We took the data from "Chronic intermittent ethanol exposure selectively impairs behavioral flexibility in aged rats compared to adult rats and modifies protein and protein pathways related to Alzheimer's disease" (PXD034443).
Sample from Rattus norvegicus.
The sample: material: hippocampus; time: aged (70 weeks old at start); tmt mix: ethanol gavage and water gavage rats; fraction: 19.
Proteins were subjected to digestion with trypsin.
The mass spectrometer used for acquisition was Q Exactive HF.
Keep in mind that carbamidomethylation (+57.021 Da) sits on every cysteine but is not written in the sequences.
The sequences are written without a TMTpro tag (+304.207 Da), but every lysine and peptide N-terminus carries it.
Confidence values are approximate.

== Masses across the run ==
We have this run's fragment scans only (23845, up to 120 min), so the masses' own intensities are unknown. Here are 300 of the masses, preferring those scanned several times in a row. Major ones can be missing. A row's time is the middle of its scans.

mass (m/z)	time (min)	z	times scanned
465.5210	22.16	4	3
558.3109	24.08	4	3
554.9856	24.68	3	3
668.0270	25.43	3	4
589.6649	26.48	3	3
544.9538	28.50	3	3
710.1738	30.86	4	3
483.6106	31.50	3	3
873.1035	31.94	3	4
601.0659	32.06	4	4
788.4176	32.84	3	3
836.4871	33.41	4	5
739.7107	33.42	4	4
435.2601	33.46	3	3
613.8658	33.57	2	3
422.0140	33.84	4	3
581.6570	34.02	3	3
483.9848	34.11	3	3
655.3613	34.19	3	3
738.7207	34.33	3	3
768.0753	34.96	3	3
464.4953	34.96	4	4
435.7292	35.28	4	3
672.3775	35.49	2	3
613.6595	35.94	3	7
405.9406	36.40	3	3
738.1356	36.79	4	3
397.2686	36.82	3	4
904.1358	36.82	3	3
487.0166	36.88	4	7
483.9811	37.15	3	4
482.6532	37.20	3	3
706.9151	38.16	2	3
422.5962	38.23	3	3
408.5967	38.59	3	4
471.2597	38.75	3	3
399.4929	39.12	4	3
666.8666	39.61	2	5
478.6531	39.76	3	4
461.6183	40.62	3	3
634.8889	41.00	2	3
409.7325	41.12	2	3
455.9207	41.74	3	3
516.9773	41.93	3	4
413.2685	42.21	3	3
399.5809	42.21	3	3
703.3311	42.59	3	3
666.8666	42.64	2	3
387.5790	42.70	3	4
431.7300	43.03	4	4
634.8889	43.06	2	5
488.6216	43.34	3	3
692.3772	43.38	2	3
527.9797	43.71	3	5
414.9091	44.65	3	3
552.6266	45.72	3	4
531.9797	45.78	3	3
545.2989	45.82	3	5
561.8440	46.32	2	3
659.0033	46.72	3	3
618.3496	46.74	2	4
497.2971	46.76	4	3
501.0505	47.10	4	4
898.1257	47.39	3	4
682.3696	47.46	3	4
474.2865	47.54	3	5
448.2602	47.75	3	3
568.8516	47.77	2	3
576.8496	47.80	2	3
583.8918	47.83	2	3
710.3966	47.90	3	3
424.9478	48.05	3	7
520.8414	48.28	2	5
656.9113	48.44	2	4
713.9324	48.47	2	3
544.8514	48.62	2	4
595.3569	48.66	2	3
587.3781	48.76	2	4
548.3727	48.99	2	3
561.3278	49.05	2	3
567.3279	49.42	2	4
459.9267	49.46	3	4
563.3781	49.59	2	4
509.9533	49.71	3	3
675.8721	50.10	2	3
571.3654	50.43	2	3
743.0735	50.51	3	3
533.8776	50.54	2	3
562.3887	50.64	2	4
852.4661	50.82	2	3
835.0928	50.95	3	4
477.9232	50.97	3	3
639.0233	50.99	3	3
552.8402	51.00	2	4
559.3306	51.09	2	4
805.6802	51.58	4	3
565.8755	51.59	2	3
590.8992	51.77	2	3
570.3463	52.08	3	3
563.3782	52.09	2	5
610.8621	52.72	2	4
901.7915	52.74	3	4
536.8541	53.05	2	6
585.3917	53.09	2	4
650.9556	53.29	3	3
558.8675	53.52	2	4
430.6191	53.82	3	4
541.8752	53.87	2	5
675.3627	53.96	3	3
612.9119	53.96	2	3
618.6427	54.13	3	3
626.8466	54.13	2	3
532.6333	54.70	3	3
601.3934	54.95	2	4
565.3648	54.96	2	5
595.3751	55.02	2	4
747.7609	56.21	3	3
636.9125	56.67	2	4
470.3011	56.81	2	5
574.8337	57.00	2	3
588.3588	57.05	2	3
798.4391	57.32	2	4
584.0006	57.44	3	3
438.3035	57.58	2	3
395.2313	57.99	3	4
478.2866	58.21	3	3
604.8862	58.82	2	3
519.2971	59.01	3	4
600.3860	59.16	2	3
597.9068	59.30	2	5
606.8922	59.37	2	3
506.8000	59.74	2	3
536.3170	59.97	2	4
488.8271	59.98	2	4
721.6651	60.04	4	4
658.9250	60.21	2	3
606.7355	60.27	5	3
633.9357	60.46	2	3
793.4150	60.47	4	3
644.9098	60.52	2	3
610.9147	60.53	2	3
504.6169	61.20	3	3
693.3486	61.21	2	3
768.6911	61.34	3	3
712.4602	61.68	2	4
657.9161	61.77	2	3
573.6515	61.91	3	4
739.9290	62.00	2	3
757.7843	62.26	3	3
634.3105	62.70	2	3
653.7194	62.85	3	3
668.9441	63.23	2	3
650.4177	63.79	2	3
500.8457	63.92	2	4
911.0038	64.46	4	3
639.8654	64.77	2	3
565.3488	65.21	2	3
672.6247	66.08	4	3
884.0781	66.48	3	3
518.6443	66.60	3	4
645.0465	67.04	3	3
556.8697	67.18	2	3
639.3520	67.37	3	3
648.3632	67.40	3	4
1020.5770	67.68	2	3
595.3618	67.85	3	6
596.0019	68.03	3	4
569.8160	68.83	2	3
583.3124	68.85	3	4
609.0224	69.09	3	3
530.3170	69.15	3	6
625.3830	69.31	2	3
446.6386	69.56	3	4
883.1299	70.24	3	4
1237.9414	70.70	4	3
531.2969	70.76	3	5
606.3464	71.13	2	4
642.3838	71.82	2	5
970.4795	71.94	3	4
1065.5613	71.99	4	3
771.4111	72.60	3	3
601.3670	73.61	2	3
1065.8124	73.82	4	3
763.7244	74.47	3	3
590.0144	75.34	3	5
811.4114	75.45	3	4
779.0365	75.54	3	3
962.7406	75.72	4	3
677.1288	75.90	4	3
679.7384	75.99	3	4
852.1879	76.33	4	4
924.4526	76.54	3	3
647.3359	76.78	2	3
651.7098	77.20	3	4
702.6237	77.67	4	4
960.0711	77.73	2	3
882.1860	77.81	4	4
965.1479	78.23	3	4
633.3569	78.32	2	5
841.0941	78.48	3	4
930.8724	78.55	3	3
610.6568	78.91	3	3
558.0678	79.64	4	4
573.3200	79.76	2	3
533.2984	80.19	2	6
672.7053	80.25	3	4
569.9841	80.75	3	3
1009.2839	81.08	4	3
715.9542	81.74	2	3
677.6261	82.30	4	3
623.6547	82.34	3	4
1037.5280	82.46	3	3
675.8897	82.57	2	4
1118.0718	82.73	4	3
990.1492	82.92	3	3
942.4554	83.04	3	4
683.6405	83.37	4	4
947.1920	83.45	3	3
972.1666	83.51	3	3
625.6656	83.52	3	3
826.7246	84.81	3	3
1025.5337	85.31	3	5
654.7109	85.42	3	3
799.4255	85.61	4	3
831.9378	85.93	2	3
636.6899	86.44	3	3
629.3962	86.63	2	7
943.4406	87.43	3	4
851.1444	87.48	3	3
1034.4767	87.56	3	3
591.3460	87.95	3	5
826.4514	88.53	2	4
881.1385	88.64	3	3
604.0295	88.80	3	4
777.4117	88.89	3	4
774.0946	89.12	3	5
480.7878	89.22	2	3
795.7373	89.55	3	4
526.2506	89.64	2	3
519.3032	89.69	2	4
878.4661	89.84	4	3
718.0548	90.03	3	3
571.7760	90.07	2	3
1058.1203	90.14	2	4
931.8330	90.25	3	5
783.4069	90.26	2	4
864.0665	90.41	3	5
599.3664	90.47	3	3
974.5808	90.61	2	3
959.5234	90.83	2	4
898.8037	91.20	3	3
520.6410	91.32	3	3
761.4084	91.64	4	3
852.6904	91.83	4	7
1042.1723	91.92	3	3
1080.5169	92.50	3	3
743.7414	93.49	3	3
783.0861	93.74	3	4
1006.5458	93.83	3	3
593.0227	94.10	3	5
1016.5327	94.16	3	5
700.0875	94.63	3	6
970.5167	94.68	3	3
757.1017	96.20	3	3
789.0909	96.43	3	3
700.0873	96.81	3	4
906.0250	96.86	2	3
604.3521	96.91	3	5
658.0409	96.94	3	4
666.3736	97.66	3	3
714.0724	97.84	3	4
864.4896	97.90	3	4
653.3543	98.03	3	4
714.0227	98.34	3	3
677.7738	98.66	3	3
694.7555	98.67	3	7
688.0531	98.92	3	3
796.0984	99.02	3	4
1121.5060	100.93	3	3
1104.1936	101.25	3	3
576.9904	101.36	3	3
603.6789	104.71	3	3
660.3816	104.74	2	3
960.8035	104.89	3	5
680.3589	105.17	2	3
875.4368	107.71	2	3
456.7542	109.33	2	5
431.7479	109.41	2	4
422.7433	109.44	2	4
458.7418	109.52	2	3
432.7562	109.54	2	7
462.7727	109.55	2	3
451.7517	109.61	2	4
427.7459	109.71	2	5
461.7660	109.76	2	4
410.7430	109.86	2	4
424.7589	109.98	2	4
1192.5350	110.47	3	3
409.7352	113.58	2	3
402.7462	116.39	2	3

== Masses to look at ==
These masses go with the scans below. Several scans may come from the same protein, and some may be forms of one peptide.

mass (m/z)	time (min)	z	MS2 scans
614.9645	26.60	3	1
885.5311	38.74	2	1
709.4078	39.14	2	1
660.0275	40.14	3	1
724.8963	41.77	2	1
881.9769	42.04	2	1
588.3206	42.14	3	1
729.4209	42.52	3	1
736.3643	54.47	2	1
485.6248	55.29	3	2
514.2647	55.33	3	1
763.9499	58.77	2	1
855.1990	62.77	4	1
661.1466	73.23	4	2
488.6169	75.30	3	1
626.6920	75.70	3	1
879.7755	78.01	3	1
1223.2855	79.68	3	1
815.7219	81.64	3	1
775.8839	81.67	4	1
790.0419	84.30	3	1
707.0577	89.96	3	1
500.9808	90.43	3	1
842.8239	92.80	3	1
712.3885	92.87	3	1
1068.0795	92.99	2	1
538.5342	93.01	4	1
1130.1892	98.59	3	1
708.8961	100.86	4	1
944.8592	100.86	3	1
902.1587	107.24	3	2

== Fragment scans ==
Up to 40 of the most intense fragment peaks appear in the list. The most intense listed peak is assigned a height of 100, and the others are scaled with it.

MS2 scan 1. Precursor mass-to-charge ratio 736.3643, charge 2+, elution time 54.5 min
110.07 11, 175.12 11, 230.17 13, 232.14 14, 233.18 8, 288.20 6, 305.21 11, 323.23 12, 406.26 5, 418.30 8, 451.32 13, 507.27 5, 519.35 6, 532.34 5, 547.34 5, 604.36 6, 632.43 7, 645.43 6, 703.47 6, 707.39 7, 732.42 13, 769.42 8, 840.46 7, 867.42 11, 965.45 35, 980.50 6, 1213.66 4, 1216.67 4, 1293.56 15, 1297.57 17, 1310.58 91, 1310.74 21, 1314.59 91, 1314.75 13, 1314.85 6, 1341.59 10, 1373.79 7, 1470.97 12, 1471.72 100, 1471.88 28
Ranked matches:
1) SDSLCLMEGR (90%)
Peak identities: [(175.12, "y1"), (232.14, "y2"), (305.21, "intact tag"), (507.27, "b2"), (707.39, "b4"), (867.42, "b5"), (965.45, "y8"), (980.50, "b6"), (1471.72, "precursor")]

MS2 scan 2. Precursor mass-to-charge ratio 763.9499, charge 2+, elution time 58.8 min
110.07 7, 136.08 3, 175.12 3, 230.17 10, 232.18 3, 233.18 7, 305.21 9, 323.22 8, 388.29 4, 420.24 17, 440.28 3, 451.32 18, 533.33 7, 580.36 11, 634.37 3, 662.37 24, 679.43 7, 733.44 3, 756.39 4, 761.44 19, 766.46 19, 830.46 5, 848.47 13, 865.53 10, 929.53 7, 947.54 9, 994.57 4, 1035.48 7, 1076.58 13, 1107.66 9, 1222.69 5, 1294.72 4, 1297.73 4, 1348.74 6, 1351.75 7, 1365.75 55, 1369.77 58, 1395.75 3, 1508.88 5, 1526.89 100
Ranked matches:
1) DLEVSVEK (99%)
Peak identities: [(305.21, "intact tag"), (420.24, "b1"), (451.32, "y1"), (533.33, "b2"), (580.36, "y2"), (634.37, "a3"), (662.37, "b3"), (679.43, "y3"), (733.44, "a4"), (761.44, "b4"), (766.46, "y4"), (830.46, "b5-H2O"), (848.47, "b5"), (865.53, "y5"), (929.53, "b6-H2O"), (947.54, "b6"), (994.57, "y6"), (1076.58, "b7"), (1107.66, "y7"), (1526.89, "precursor")]

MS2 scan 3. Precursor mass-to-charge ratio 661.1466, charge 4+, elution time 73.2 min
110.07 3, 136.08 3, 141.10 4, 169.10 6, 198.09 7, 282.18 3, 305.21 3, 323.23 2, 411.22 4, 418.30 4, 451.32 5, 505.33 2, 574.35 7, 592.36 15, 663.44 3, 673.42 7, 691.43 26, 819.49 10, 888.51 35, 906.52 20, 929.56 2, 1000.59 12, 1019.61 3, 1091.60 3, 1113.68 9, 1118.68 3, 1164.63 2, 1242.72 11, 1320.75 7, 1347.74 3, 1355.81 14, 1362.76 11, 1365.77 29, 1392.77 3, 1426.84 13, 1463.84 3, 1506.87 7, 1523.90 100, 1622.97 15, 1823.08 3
Ranked matches:
1) ISSVQSIVPALEIANAHRK (99%)
Peak identities: [(110.07, "H immonium"), (141.10, "internal PA-CO"), (169.10, "internal PA"), (282.18, "internal PAL"), (305.21, "intact tag"), (411.22, "internal PALE"), (418.30, "b1"), (451.32, "y1"), (505.33, "b2"), (574.35, "b3-H2O"), (592.36, "b3"), (663.44, "a4"), (673.42, "b4-H2O"), (691.43, "b4"), (819.49, "b5"), (888.51, "b6-H2O"), (906.52, "b6"), (929.56, "y5"), (1000.59, "y6"), (1019.61, "b7"), (1113.68, "y7"), (1118.68, "b8"), (1242.72, "y8"), (1355.81, "y9"), (1426.84, "y10"), (1506.87, "y11-NH3"), (1523.90, "y11"), (1622.97, "y12"), (1823.08, "y14")]

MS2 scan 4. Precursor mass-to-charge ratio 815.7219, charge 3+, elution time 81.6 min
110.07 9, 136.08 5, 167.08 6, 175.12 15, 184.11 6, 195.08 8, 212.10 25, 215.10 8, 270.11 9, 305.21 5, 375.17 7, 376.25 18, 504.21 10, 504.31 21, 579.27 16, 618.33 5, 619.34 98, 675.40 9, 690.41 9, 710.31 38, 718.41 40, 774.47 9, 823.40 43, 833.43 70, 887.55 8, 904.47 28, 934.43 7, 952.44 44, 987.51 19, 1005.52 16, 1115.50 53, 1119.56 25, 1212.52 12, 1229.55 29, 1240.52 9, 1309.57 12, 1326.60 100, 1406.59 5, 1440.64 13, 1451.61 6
Ranked matches:
1) AQDVDATNPNYEIMCMIR (99%)
Peak identities: [(136.08, "Y immonium"), (175.12, "y1"), (184.11, "internal NP-CO"), (212.10, "internal NP"), (215.10, "internal DV"), (305.21, "intact tag"), (375.17, "internal PNY"), (376.25, "b1"), (504.21, "internal PNYE"), (504.31, "b2"), (579.27, "y4"), (619.34, "b3"), (690.41, "a4"), (710.31, "y5"), (718.41, "b4"), (823.40, "y6"), (833.43, "b5"), (904.47, "b6"), (934.43, "y7-H2O"), (952.44, "y7"), (987.51, "b7-H2O"), (1005.52, "b7"), (1115.50, "y8"), (1119.56, "b8"), (1212.52, "y9-NH3"), (1229.55, "y9"), (1309.57, "y10-NH3"), (1326.60, "y10"), (1440.64, "y11")]

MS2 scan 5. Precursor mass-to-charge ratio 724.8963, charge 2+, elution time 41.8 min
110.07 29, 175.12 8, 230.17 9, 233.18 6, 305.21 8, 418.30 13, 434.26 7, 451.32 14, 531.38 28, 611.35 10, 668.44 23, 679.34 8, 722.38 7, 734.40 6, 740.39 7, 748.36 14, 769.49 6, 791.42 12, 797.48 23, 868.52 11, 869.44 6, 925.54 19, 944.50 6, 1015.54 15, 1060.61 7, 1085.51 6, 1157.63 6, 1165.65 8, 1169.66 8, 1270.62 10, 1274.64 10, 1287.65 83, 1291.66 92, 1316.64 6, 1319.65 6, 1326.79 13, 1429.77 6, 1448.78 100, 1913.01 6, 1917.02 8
Ranked matches:
1) EASAAGPIICR (90%)
Peak identities: [(175.12, "y1"), (305.21, "intact tag"), (434.26, "b1"), (734.40, "b5"), (791.42, "b6"), (944.50, "y9"), (1015.54, "y10"), (1448.78, "precursor")]

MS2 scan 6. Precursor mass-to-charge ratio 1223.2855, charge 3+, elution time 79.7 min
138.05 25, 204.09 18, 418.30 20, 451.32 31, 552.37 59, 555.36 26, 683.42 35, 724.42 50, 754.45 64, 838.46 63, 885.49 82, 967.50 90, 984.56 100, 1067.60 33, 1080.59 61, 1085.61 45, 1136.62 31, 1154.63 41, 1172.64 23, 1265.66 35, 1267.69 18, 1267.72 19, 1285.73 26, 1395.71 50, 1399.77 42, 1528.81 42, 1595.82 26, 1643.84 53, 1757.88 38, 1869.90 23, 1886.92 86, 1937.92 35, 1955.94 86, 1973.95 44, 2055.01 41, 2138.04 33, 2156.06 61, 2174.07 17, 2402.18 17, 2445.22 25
Ranked matches:
1) IHQAMVTSLNEDNESVTVEWIENGDTK (99%)
Peak identities: [(418.30, "b1"), (451.32, "y1"), (552.37, "y2"), (555.36, "b2"), (683.42, "b3"), (724.42, "y4"), (754.45, "b4"), (838.46, "y5"), (885.49, "b5"), (967.50, "y6"), (984.56, "b6"), (1067.60, "b7-H2O"), (1080.59, "y7"), (1085.61, "b7"), (1154.63, "b8-H2O"), (1172.64, "b8"), (1267.72, "b9-H2O"), (1285.73, "b9"), (1395.71, "y9"), (1399.77, "b10"), (1528.81, "b11"), (1595.82, "y11"), (1643.84, "b12"), (1757.88, "b13"), (1869.90, "b14-NH3"), (1886.92, "b14"), (1955.94, "b15-H2O"), (1973.95, "b15"), (2055.01, "b16-H2O"), (2156.06, "b17-H2O"), (2174.07, "b17"), (2402.18, "b19")]

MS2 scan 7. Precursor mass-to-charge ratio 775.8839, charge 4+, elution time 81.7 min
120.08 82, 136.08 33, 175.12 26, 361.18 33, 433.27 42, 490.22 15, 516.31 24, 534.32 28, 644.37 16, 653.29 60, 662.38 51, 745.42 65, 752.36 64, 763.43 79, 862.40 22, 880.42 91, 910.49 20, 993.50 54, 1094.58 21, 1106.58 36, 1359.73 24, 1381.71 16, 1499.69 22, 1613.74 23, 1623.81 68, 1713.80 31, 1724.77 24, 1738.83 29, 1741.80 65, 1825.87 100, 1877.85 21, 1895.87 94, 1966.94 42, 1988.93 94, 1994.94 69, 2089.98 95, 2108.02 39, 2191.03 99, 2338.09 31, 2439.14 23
Ranked matches: unidentified

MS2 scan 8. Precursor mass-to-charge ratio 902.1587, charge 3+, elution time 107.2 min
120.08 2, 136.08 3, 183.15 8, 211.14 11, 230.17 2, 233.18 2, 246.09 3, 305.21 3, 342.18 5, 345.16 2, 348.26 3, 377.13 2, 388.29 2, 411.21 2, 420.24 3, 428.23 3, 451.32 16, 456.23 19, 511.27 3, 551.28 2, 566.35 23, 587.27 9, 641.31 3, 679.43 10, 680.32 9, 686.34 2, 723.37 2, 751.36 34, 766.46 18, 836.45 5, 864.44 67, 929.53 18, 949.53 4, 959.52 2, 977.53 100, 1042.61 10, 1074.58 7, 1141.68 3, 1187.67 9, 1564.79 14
Ranked matches:
1) DMEALLPLMNMVIYSIDK (99%)
Peak identities: [(136.08, "Y immonium"), (183.15, "internal LP-CO"), (211.14, "internal LP"), (246.09, "internal MN"), (305.21, "intact tag"), (342.18, "internal PLM"), (345.16, "internal NMV"), (377.13, "internal MNM"), (420.24, "b1"), (451.32, "y1"), (456.23, "internal PLMN"), (551.28, "b2"), (566.35, "y2"), (587.27, "internal PLMNM"), (679.43, "y3"), (680.32, "b3"), (686.34, "internal PLMNMV"), (723.37, "a4"), (751.36, "b4"), (766.46, "y4"), (836.45, "a5"), (864.44, "b5"), (929.53, "y5"), (949.53, "a6"), (959.52, "b6-H2O"), (977.53, "b6"), (1042.61, "y6"), (1074.58, "b7"), (1141.68, "y7"), (1187.67, "b8")]

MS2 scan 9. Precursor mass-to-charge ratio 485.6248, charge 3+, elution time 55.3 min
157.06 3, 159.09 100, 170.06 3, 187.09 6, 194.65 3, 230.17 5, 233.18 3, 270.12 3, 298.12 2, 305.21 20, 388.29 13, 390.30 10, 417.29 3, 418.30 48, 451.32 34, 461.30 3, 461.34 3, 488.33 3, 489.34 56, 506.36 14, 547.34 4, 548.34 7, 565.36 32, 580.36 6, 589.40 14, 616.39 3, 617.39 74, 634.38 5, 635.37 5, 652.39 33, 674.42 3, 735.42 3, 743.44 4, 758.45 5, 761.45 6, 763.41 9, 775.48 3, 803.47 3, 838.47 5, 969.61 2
Ranked matches:
1) LAQWSNK (99%)
Peak identities: [(159.09, "W immonium"), (305.21, "intact tag"), (390.30, "a1"), (418.30, "b1"), (451.32, "y1"), (461.34, "a2"), (489.34, "b2"), (548.34, "y2-NH3"), (565.36, "y2"), (589.40, "a3"), (617.39, "b3"), (635.37, "y3-NH3"), (652.39, "y3"), (775.48, "a4"), (803.47, "b4"), (838.47, "y4")]

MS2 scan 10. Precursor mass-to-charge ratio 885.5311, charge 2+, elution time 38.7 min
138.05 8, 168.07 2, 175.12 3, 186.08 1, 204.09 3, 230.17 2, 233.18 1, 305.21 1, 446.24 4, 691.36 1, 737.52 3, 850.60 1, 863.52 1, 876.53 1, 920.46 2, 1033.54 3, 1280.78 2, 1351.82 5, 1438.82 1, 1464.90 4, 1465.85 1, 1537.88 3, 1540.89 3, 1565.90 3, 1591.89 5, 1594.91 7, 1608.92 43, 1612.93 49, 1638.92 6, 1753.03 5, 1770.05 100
Ranked matches:
1) KITQSNAIMR (90%)
Peak identities: [(175.12, "y1"), (305.21, "intact tag"), (691.36, "y6"), (737.52, "b1"), (850.60, "b2"), (876.53, "precursor-H2O++"), (920.46, "y8"), (1033.54, "y9"), (1280.78, "b6"), (1351.82, "b7"), (1464.90, "b8"), (1770.05, "precursor")]

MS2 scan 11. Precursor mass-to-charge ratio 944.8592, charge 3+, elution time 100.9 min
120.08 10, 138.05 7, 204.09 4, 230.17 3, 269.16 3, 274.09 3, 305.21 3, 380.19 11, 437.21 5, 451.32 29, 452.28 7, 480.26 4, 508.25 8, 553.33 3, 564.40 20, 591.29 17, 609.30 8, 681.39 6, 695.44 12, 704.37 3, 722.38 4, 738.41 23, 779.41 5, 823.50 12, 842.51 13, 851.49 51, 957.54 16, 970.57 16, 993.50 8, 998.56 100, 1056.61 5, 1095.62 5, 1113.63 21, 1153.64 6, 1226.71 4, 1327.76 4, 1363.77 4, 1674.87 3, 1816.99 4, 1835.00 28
Ranked matches:
1) FTQGLFPPGQGATIGVDFMIK (99%)
Peak identities: [(120.08, "F immonium"), (305.21, "intact tag"), (380.19, "internal PPGQ"), (437.21, "internal PPGQG"), (451.32, "y1"), (452.28, "b1"), (508.25, "internal PPGQGA"), (553.33, "b2"), (564.40, "y2"), (681.39, "b3"), (695.44, "y3"), (738.41, "b4"), (823.50, "a5"), (842.51, "y4"), (851.49, "b5"), (957.54, "y5"), (970.57, "a6"), (998.56, "b6"), (1056.61, "y6"), (1095.62, "b7"), (1113.63, "y7"), (1226.71, "y8"), (1327.76, "y9"), (1816.99, "y15-H2O"), (1835.00, "y15")]

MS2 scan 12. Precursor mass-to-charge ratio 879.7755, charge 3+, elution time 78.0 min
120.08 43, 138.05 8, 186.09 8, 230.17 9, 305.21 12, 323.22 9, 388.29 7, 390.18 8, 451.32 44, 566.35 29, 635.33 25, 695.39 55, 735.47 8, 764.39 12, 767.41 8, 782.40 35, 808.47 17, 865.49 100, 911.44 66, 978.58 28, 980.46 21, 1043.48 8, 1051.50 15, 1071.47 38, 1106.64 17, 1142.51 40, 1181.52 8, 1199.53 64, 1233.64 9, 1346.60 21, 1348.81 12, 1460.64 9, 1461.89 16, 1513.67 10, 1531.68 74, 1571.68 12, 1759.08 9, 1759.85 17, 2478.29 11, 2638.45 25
Ranked matches:
1) GEGSFECAGFNAGAIGIEDK (99%)
Peak identities: [(120.08, "F immonium"), (186.09, "internal NA"), (305.21, "intact tag"), (390.18, "internal AGFN"), (451.32, "y1"), (566.35, "y2"), (635.33, "b4"), (695.39, "y3"), (764.39, "b5-H2O"), (782.40, "b5"), (808.47, "y4"), (865.49, "y5"), (911.44, "b6"), (978.58, "y6"), (1043.48, "a7"), (1071.47, "b7"), (1106.64, "y8"), (1142.51, "b8"), (1181.52, "b9-H2O"), (1199.53, "b9"), (1346.60, "b10"), (1460.64, "b11"), (1513.67, "b12-H2O"), (1531.68, "b12"), (1571.68, "b13-NH3")]

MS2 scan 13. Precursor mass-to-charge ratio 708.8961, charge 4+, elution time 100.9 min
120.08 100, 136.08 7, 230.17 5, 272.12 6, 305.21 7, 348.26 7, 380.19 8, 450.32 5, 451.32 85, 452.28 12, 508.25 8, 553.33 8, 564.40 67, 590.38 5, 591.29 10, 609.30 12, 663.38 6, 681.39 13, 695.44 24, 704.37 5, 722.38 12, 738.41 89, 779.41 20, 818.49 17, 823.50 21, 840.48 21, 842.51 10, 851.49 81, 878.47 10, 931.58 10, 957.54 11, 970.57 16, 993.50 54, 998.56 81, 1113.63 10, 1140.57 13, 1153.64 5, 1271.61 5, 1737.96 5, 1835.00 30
Same neutral mass as scan 11, at another charge and at about the same time. Recurring here: scan 11's b6, y1, y2, y3, y4, y5, y7 and y15.
Ranked matches:
1) FTQGLFPPGQGATIGVDFMIK (99%)
Peak identities: [(120.08, "F immonium"), (272.12, "internal GVD"), (305.21, "intact tag"), (380.19, "internal PPGQ"), (451.32, "y1"), (452.28, "b1"), (508.25, "internal PPGQGA"), (553.33, "b2"), (564.40, "y2"), (663.38, "b3-H2O"), (681.39, "b3"), (695.44, "y3"), (738.41, "b4"), (823.50, "a5"), (842.51, "y4"), (851.49, "b5"), (957.54, "y5"), (970.57, "a6"), (998.56, "b6"), (1113.63, "y7"), (1737.96, "y14"), (1835.00, "y15")]

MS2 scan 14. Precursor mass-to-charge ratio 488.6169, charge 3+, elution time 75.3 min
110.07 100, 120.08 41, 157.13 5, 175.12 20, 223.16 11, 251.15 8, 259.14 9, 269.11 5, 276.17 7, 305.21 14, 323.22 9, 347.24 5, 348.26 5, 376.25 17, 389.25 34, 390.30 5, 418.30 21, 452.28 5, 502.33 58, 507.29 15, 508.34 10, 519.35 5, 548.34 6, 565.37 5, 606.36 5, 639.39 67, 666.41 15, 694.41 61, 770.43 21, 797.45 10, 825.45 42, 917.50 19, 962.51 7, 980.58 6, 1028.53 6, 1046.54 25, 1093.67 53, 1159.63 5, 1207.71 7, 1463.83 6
Ranked matches:
1) LEFMHILTR (99%)
Peak identities: [(110.07, "H immonium"), (120.08, "F immonium"), (175.12, "y1"), (223.16, "internal HI-CO"), (251.15, "internal HI"), (259.14, "y2-NH3"), (269.11, "internal MH"), (276.17, "y2"), (305.21, "intact tag"), (389.25, "y3"), (390.30, "a1"), (418.30, "b1"), (502.33, "y4"), (519.35, "a2"), (639.39, "y5"), (666.41, "a3"), (694.41, "b3"), (770.43, "y6"), (797.45, "a4"), (825.45, "b4"), (917.50, "y7"), (962.51, "b5"), (1028.53, "y8-H2O"), (1046.54, "y8"), (1463.83, "precursor")]

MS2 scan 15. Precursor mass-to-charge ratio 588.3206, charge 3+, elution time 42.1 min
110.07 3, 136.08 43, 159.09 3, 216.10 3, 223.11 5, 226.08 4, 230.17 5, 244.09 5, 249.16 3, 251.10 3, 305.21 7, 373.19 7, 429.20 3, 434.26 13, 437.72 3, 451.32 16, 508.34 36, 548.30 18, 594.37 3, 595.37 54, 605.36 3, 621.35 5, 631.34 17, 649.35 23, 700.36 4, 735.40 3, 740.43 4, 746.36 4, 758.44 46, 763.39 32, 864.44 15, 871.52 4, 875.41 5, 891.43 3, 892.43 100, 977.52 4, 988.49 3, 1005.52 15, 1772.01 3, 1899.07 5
Ranked matches:
1) ENTNEIYSGK (99%)
Peak identities: [(136.08, "Y immonium"), (216.10, "internal NT"), (223.11, "internal YS-CO"), (226.08, "internal NE-H2O"), (244.09, "internal NE"), (251.10, "internal YS"), (305.21, "intact tag"), (434.26, "b1"), (451.32, "y1"), (508.34, "y2"), (548.30, "b2"), (595.37, "y3"), (621.35, "a3"), (631.34, "b3-H2O"), (649.35, "b3"), (735.40, "a4"), (740.43, "y4-H2O"), (746.36, "b4-NH3"), (758.44, "y4"), (763.39, "b4"), (864.44, "a5"), (871.52, "y5"), (875.41, "b5-NH3"), (892.43, "b5"), (977.52, "a6"), (988.49, "b6-NH3"), (1005.52, "b6")]

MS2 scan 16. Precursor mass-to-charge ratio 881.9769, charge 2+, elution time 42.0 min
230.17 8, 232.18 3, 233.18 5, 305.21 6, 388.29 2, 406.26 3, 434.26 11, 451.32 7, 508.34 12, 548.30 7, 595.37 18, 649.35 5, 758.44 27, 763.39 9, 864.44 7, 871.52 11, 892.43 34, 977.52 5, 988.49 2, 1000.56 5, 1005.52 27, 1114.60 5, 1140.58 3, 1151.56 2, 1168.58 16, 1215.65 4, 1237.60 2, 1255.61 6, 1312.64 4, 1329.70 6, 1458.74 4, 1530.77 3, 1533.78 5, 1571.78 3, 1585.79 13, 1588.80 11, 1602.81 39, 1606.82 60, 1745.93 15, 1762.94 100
Same neutral mass as scan 15, in a different charge state and at about the same time. The peaks in common include that scan's b4, b5, b6, y1, y2, y3, y4 and y5.
Ranked matches:
1) ENTNEIYSGK (99%)
Peak identities: [(305.21, "intact tag"), (406.26, "a1"), (434.26, "b1"), (451.32, "y1"), (508.34, "y2"), (548.30, "b2"), (595.37, "y3"), (649.35, "b3"), (758.44, "y4"), (763.39, "b4"), (864.44, "a5"), (871.52, "y5"), (892.43, "b5"), (977.52, "a6"), (988.49, "b6-NH3"), (1000.56, "y6"), (1005.52, "b6"), (1114.60, "y7"), (1140.58, "a7"), (1151.56, "b7-NH3"), (1168.58, "b7"), (1215.65, "y8"), (1237.60, "b8-H2O"), (1255.61, "b8"), (1312.64, "b9"), (1329.70, "y9"), (1762.94, "precursor")]

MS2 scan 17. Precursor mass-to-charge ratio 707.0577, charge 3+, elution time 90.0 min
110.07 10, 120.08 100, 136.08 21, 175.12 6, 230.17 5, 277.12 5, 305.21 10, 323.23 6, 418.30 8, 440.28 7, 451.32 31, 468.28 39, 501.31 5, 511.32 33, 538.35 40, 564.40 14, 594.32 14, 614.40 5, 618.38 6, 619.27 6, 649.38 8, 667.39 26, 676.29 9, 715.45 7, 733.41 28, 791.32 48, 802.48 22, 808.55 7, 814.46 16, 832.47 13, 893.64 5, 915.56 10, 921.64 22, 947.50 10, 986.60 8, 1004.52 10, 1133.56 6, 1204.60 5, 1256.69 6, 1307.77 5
Ranked matches:
1) IAEDVDGEALSTLVLNR (99%)
Peak identities: [(175.12, "y1"), (305.21, "intact tag"), (418.30, "b1"), (501.31, "y4"), (614.40, "y5"), (618.38, "b3"), (715.45, "y6"), (733.41, "b4"), (802.48, "y7"), (814.46, "b5-H2O"), (832.47, "b5"), (915.56, "y8"), (947.50, "b6"), (986.60, "y9"), (1004.52, "b7"), (1133.56, "b8"), (1204.60, "b9")]

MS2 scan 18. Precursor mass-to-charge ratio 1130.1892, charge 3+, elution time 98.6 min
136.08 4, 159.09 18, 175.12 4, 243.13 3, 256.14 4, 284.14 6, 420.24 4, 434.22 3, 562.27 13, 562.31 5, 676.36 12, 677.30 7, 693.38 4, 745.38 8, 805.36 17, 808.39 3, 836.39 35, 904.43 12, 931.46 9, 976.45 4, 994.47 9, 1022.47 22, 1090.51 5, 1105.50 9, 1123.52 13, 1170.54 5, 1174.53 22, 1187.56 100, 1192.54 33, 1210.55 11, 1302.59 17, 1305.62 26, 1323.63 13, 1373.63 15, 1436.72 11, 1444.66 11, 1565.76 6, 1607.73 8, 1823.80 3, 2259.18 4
Ranked matches:
1) DAANCWTSLLESEYAADPWVQDQMQR (99%)
Peak identities: [(136.08, "Y immonium"), (159.09, "W immonium"), (175.12, "y1"), (243.13, "internal LE"), (256.14, "internal PW-CO"), (284.14, "internal PW"), (420.24, "b1"), (434.22, "y3"), (562.27, "y4"), (562.31, "b3"), (676.36, "b4"), (677.30, "y5"), (805.36, "y6"), (808.39, "a5"), (836.39, "b5"), (904.43, "y7"), (994.47, "a6"), (1022.47, "b6"), (1090.51, "y8"), (1105.50, "b7-H2O"), (1123.52, "b7"), (1170.54, "y9-NH3"), (1187.56, "y9"), (1192.54, "b8-H2O"), (1210.55, "b8"), (1302.59, "y10"), (1305.62, "b9-H2O"), (1323.63, "b9"), (1373.63, "y11"), (1436.72, "b10"), (1444.66, "y12"), (1565.76, "b11"), (1607.73, "y13"), (1823.80, "y15")]

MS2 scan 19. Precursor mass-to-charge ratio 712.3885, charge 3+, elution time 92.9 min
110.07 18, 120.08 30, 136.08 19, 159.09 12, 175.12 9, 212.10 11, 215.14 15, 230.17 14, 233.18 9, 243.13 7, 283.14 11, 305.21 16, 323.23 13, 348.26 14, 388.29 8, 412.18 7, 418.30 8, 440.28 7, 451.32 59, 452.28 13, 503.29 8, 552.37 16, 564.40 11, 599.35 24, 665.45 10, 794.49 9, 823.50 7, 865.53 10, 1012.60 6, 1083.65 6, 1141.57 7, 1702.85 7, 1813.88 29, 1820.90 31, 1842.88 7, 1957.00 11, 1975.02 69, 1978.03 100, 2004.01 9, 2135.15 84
Ranked matches:
1) TLNDELEIIEGMK and a sodium ion in place of a proton (+21.982 Da), position not fixed by the fragments (35%)
2) MYGGQVDERTLEK isolated at M+1 (20%)
3) another sequence or form (45%)
Peak identities (top candidate): [(305.21, "intact tag"), (451.32, "y1"), (1141.57, "b7"), (2135.15, "precursor")]

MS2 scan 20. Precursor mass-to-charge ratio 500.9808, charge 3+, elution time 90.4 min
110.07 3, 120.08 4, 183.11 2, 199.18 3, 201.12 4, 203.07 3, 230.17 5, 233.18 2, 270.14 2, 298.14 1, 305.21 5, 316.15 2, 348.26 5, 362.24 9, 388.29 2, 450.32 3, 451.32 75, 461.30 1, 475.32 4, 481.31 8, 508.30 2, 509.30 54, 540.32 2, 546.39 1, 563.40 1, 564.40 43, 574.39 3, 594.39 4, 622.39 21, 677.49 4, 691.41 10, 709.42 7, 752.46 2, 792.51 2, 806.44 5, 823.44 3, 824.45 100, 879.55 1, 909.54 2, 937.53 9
Ranked matches:
1) GFLSDLLK (99%)
Peak identities: [(120.08, "F immonium"), (183.11, "internal LS-H2O"), (201.12, "internal LS"), (203.07, "internal SD"), (298.14, "internal LSD-H2O"), (305.21, "intact tag"), (316.15, "internal LSD"), (362.24, "b1"), (451.32, "y1"), (481.31, "a2"), (509.30, "b2"), (546.39, "y2-H2O"), (564.40, "y2"), (594.39, "a3"), (622.39, "b3"), (677.49, "y3"), (691.41, "b4-H2O"), (709.42, "b4"), (792.51, "y4"), (806.44, "b5-H2O"), (824.45, "b5"), (879.55, "y5"), (909.54, "a6"), (937.53, "b6")]

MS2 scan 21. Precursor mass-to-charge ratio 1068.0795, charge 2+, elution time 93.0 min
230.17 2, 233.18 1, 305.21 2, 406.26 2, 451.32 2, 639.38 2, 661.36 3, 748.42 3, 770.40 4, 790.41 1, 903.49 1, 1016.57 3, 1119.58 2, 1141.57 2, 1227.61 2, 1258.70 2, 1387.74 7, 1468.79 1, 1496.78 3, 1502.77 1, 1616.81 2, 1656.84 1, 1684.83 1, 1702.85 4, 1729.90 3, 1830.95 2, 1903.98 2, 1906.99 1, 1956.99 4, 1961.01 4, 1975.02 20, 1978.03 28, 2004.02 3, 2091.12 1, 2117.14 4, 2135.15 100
Ranked matches: unassigned

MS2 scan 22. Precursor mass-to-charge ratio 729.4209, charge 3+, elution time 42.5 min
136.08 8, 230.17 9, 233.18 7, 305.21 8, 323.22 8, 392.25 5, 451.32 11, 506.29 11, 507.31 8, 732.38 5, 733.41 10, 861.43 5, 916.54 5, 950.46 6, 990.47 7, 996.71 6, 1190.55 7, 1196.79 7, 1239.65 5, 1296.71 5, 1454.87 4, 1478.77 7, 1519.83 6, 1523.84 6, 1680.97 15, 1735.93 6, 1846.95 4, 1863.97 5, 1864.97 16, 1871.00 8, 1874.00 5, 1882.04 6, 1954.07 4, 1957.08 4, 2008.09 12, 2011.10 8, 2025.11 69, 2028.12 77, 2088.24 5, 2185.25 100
Ranked matches:
1) SNPEEEAELKK (99%)
Peak identities: [(305.21, "intact tag"), (392.25, "b1"), (451.32, "y1"), (506.29, "b2"), (732.38, "b4"), (861.43, "b5"), (990.47, "b6"), (996.71, "y3"), (1190.55, "b8"), (1196.79, "y5"), (1454.87, "y7"), (1680.97, "y9"), (1735.93, "b10")]

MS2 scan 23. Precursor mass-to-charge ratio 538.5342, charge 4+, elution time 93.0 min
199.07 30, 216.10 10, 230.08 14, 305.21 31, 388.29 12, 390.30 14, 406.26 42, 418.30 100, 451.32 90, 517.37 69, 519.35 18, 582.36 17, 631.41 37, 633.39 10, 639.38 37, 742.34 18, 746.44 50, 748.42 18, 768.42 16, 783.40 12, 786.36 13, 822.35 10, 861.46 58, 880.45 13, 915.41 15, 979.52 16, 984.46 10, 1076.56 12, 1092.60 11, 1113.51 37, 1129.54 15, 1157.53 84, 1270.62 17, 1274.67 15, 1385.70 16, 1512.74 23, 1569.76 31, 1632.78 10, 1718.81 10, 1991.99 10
Ranked matches:
1) TLNDELEIIEGMK and a calcium ion in place of two protons (+37.947 Da), position not fixed by the fragments (90%)
Peak identities: [(230.08, "internal ND"), (305.21, "intact tag"), (406.26, "b1"), (451.32, "y1"), (519.35, "b2"), (582.36, "y2"), (633.39, "b3"), (639.38, "y3"), (748.42, "b4"), (768.42, "y4"), (1129.54, "a7"), (1157.53, "b7"), (1270.62, "b8"), (1274.67, "y8"), (1385.70, "y9-H2O"), (1512.74, "b10"), (1569.76, "b11"), (1632.78, "y11")]

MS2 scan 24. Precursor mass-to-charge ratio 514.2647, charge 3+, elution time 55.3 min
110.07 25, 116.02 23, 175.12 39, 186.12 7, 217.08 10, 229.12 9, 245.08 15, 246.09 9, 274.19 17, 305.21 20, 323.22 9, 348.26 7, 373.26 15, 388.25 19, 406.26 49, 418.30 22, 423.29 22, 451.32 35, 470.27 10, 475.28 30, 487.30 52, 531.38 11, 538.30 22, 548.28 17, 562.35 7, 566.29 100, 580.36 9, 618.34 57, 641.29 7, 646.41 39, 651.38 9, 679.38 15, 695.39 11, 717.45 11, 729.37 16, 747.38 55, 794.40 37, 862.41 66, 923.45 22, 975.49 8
Ranked matches:
1) TCLDEMNVVR (99%)
Peak identities: [(175.12, "y1"), (217.08, "internal DE-CO"), (229.12, "internal LD"), (245.08, "internal DE"), (246.09, "internal MN"), (274.19, "y2"), (305.21, "intact tag"), (373.26, "y3"), (406.26, "b1"), (470.27, "y4-NH3"), (487.30, "y4"), (538.30, "a2"), (548.28, "b2-H2O"), (566.29, "b2"), (618.34, "y5"), (651.38, "a3"), (679.38, "b3"), (729.37, "y6-H2O"), (747.38, "y6"), (794.40, "b4"), (862.41, "y7"), (923.45, "b5"), (975.49, "y8")]

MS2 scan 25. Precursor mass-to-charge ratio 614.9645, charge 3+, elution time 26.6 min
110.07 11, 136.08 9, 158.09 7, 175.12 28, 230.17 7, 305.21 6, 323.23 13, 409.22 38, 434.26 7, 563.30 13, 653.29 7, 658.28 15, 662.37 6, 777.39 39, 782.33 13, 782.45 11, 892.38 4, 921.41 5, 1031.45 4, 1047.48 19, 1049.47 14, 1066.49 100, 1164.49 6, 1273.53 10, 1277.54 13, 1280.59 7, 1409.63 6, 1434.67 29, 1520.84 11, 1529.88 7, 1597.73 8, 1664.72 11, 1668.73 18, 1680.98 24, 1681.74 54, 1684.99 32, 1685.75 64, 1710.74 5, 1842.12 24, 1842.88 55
Ranked matches:
1) EEVDQREEDYAR (99%)
Peak identities: [(136.08, "Y immonium"), (158.09, "y1-NH3"), (175.12, "y1"), (305.21, "intact tag"), (409.22, "y3"), (434.26, "b1"), (563.30, "b2"), (653.29, "y5"), (662.37, "b3"), (777.39, "b4"), (782.33, "y6"), (921.41, "y7-NH3"), (1049.47, "y8-NH3"), (1066.49, "y8"), (1164.49, "y9-NH3"), (1280.59, "y10"), (1409.63, "y11"), (1434.67, "b9"), (1597.73, "b10"), (1842.88, "precursor")]

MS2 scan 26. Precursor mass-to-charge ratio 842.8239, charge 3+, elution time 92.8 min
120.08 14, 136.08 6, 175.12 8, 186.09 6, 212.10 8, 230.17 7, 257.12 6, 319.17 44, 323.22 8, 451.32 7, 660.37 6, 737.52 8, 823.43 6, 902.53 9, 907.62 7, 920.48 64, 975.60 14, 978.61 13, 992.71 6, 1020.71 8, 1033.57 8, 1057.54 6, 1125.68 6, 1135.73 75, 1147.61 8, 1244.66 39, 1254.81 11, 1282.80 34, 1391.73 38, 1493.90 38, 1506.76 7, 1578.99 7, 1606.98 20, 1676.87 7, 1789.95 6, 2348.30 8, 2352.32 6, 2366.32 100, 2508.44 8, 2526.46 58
Ranked matches:
1) KLGLDFPNLPYLIDGSR (99%)
Peak identities: [(120.08, "F immonium"), (136.08, "Y immonium"), (175.12, "y1"), (212.10, "internal PN"), (319.17, "y3"), (660.37, "y6"), (737.52, "b1"), (823.43, "y7"), (907.62, "b3"), (920.48, "y8"), (992.71, "a4"), (1020.71, "b4"), (1033.57, "y9"), (1135.73, "b5"), (1147.61, "y10"), (1244.66, "y11"), (1254.81, "a6"), (1282.80, "b6"), (1391.73, "y12"), (1493.90, "b8"), (1506.76, "y13"), (1578.99, "a9"), (1606.98, "b9"), (1676.87, "y15"), (1789.95, "y16"), (2526.46, "precursor")]

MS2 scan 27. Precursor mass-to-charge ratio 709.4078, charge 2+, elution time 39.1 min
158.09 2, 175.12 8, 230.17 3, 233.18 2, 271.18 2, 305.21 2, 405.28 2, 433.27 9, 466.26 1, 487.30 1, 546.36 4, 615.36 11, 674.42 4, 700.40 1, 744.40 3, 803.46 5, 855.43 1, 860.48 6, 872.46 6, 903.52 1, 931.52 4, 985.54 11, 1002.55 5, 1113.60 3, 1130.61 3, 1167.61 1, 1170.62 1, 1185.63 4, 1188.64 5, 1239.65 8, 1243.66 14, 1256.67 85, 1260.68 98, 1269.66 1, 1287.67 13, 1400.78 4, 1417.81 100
Ranked matches:
1) QLQEGAAQLR (99%)
Peak identities: [(158.09, "y1-NH3"), (175.12, "y1"), (271.18, "y2-NH3"), (305.21, "intact tag"), (405.28, "a1"), (433.27, "b1"), (487.30, "y4"), (546.36, "b2"), (615.36, "y6"), (674.42, "b3"), (700.40, "precursor-H2O++"), (744.40, "y7"), (803.46, "b4"), (855.43, "y8-NH3"), (860.48, "b5"), (872.46, "y8"), (903.52, "a6"), (931.52, "b6"), (985.54, "y9"), (1002.55, "b7"), (1130.61, "b8"), (1417.81, "precursor")]

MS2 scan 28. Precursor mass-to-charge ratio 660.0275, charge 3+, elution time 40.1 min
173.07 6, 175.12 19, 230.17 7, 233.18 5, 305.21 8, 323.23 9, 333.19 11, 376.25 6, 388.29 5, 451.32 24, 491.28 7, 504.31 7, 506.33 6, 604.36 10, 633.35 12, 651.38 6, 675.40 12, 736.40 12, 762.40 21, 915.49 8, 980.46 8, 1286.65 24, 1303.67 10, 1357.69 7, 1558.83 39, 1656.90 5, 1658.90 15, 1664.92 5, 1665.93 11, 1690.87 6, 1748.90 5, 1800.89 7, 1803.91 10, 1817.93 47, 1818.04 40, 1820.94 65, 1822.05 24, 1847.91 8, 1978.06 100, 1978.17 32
Ranked matches:
1) DALAPGQERPYSTIR (99%)
Peak identities: [(175.12, "y1"), (305.21, "intact tag"), (491.28, "b2"), (604.36, "b3"), (675.40, "b4"), (736.40, "y6"), (1286.65, "y11-NH3"), (1303.67, "y11"), (1357.69, "y12-NH3"), (1558.83, "y14"), (1690.87, "b13"), (1978.06, "precursor")]

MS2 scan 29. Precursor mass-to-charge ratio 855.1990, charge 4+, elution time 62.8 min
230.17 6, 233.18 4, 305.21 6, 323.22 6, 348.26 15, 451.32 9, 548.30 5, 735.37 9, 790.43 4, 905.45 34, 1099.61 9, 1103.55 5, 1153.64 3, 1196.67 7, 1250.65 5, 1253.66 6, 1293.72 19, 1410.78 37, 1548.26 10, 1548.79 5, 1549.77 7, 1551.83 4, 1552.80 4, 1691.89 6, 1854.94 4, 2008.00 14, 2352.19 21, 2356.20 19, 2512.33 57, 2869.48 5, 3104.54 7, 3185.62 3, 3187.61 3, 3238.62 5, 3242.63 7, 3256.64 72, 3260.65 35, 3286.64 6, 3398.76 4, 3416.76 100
Ranked matches:
1) GADLEDPKEAEEDTRPFNALCK (90%)
Peak identities: [(305.21, "intact tag"), (451.32, "y1"), (548.30, "b3"), (790.43, "b5"), (905.45, "b6"), (1153.64, "y7"), (1410.78, "y9"), (1854.94, "y13"), (2008.00, "b13")]

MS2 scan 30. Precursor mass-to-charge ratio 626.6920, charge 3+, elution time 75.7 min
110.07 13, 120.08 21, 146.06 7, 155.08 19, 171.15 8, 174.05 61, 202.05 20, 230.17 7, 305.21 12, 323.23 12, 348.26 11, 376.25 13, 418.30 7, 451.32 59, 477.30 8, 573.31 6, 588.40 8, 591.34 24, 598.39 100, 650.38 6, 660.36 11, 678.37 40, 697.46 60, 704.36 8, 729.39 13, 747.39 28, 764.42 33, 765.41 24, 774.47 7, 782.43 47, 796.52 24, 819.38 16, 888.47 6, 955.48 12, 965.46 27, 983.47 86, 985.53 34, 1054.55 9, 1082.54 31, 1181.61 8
Ranked matches:
1) ATNSSW[Dioxidation]VVVFK (90%)
Peak identities: [(120.08, "F immonium"), (305.21, "intact tag"), (348.26, "a1"), (376.25, "b1"), (451.32, "y1"), (477.30, "b2"), (591.34, "b3"), (598.39, "y2"), (650.38, "a4"), (660.36, "b4-H2O"), (678.37, "b4"), (697.46, "y3"), (747.39, "b5-H2O"), (765.41, "b5"), (796.52, "y4"), (955.48, "a6"), (965.46, "b6-H2O"), (983.47, "b6"), (1054.55, "a7"), (1082.54, "b7"), (1181.61, "b8")]

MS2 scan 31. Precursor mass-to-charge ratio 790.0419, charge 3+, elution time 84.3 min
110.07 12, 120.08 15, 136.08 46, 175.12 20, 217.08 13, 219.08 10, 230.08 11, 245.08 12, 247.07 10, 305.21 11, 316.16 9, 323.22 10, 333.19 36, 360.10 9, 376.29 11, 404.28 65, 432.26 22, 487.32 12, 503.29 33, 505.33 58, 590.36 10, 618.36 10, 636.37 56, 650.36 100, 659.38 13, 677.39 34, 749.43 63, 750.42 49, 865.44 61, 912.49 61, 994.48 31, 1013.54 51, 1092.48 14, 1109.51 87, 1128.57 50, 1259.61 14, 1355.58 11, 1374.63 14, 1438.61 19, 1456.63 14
Ranked matches:
1) VTMNDEDMDTYVFAVGTR (99%)
Peak identities: [(120.08, "F immonium"), (136.08, "Y immonium"), (175.12, "y1"), (217.08, "internal DT"), (219.08, "internal DM-CO"), (230.08, "internal ND"), (245.08, "internal DE"), (247.07, "internal DM"), (305.21, "intact tag"), (316.16, "y3-NH3"), (333.19, "y3"), (360.10, "internal DED"), (376.29, "a1"), (404.28, "b1"), (432.26, "y4"), (487.32, "b2-H2O"), (503.29, "y5"), (505.33, "b2"), (618.36, "b3-H2O"), (636.37, "b3"), (650.36, "y6"), (749.43, "y7"), (750.42, "b4"), (865.44, "b5"), (912.49, "y8"), (994.48, "b6"), (1013.54, "y9"), (1092.48, "b7-NH3"), (1109.51, "b7"), (1128.57, "y10"), (1259.61, "y11"), (1355.58, "b9"), (1374.63, "y12"), (1438.61, "b10-H2O"), (1456.63, "b10")]

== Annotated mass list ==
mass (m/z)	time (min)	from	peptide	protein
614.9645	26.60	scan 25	EEVDQREEDYAR	Sptbn4
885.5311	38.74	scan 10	KITQSNAIMR	Gstm1
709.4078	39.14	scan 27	QLQEGAAQLR	Sptbn4
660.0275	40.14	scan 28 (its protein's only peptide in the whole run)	DALAPGQERPYSTIR	Pelp1 (rests on one peptide)
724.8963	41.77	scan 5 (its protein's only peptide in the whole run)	EASAAGPIICR	Slc2a13 (rests on one peptide)
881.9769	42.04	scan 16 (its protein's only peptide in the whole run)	ENTNEIYSGK	Itgb1 (rests on one peptide)
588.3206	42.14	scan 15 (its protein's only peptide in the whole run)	ENTNEIYSGK	Itgb1 (rests on one peptide)
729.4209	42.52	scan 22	SNPEEEAELKK	Bag1
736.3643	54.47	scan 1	SDSLCLMEGR	Kndc1
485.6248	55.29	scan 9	LAQWSNK	Gstm1
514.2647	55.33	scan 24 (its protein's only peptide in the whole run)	TCLDEMNVVR	Nell2 (rests on one peptide)
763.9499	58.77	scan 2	DLEVSVEK	Bag1
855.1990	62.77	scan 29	GADLEDPKEAEEDTRPFNALCK	Kndc1
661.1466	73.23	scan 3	ISSVQSIVPALEIANAHRK	Hspd1
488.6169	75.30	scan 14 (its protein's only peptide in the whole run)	LEFMHILTR	Casp3 (rests on one peptide)
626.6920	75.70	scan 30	ATNSSW[Dioxidation]VVVFK	Snap91
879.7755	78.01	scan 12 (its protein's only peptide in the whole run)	GEGSFECAGFNAGAIGIEDK	Kbtbd3 (rests on one peptide)
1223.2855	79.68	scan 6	IHQAMVTSLNEDNESVTVEWIENGDTK	Kif2a
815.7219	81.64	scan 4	AQDVDATNPNYEIMCMIR	Kif2a
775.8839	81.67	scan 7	not assigned	-
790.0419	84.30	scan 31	VTMNDEDMDTYVFAVGTR	Ccdc47
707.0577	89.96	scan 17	IAEDVDGEALSTLVLNR	Hspd1
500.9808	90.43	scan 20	GFLSDLLK	Calb2
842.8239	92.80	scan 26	KLGLDFPNLPYLIDGSR	Gstm1
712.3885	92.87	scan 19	TLNDELEIIEGMK and a sodium ion in place of a proton (+21.982 Da), position not fixed by the fragments (only a guess)	Hspd1, if the peptide is right
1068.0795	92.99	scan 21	not assigned	-
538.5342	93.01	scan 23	TLNDELEIIEGMK with a calcium ion in place of two protons (+37.947 Da) (unlocalised)	Hspd1
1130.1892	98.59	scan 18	DAANCWTSLLESEYAADPWVQDQMQR	Nudcd2
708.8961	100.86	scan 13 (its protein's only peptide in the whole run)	FTQGLFPPGQGATIGVDFMIK	Rab30 (rests on one peptide)
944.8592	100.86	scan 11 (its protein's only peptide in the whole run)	FTQGLFPPGQGATIGVDFMIK	Rab30 (rests on one peptide)
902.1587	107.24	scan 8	DMEALLPLMNMVIYSIDK	Ccdc47

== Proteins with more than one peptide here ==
- Scans 1 and 29: 2 peptides of Kinase non-catalytic C-lobe domain-containing protein 1 (Kndc1, D4A8Q2). These scans cover residues 1374-1395 and 1618-1627 of its 1742 residues.
- Scans 2 and 22: 2 peptides of BAG family molecular chaperone regulator 1 (Bag1, B0K019). These scans cover residues 235-245 and 248-255 of its 358 residues.
- Scans 3, 17 and 23: 3 peptides of 60 kDa heat shock protein, mitochondrial (Hspd1, P63039). These scans cover residues 206-218, 251-269 and 274-290 of its 573 residues. Scan 19 may belong here too.
- Scans 4 and 6: 2 peptides of Kinesin-like protein KIF2A (Kif2a, Q9WV63). These scans cover residues 24-50 and 184-201 of its 705 residues.
- Scans 8 and 31: 2 peptides of PAT complex subunit CCDC47 (Ccdc47, Q5U2X6). These scans cover residues 249-266 and 375-392 of its 483 residues.
- Scans 9, 10 and 26: 3 peptides of Glutathione S-transferase Mu 1 (Gstm1, P04905). These scans cover residues 52-78 and 212-218 of its 218 residues.
- Scans 25 and 27: 2 peptides of Spectrin, beta, non-erythrocytic 4 (Sptbn4, A0A0G2K677). These scans cover residues 1181-1192 and 1937-1946 of its 2609 residues.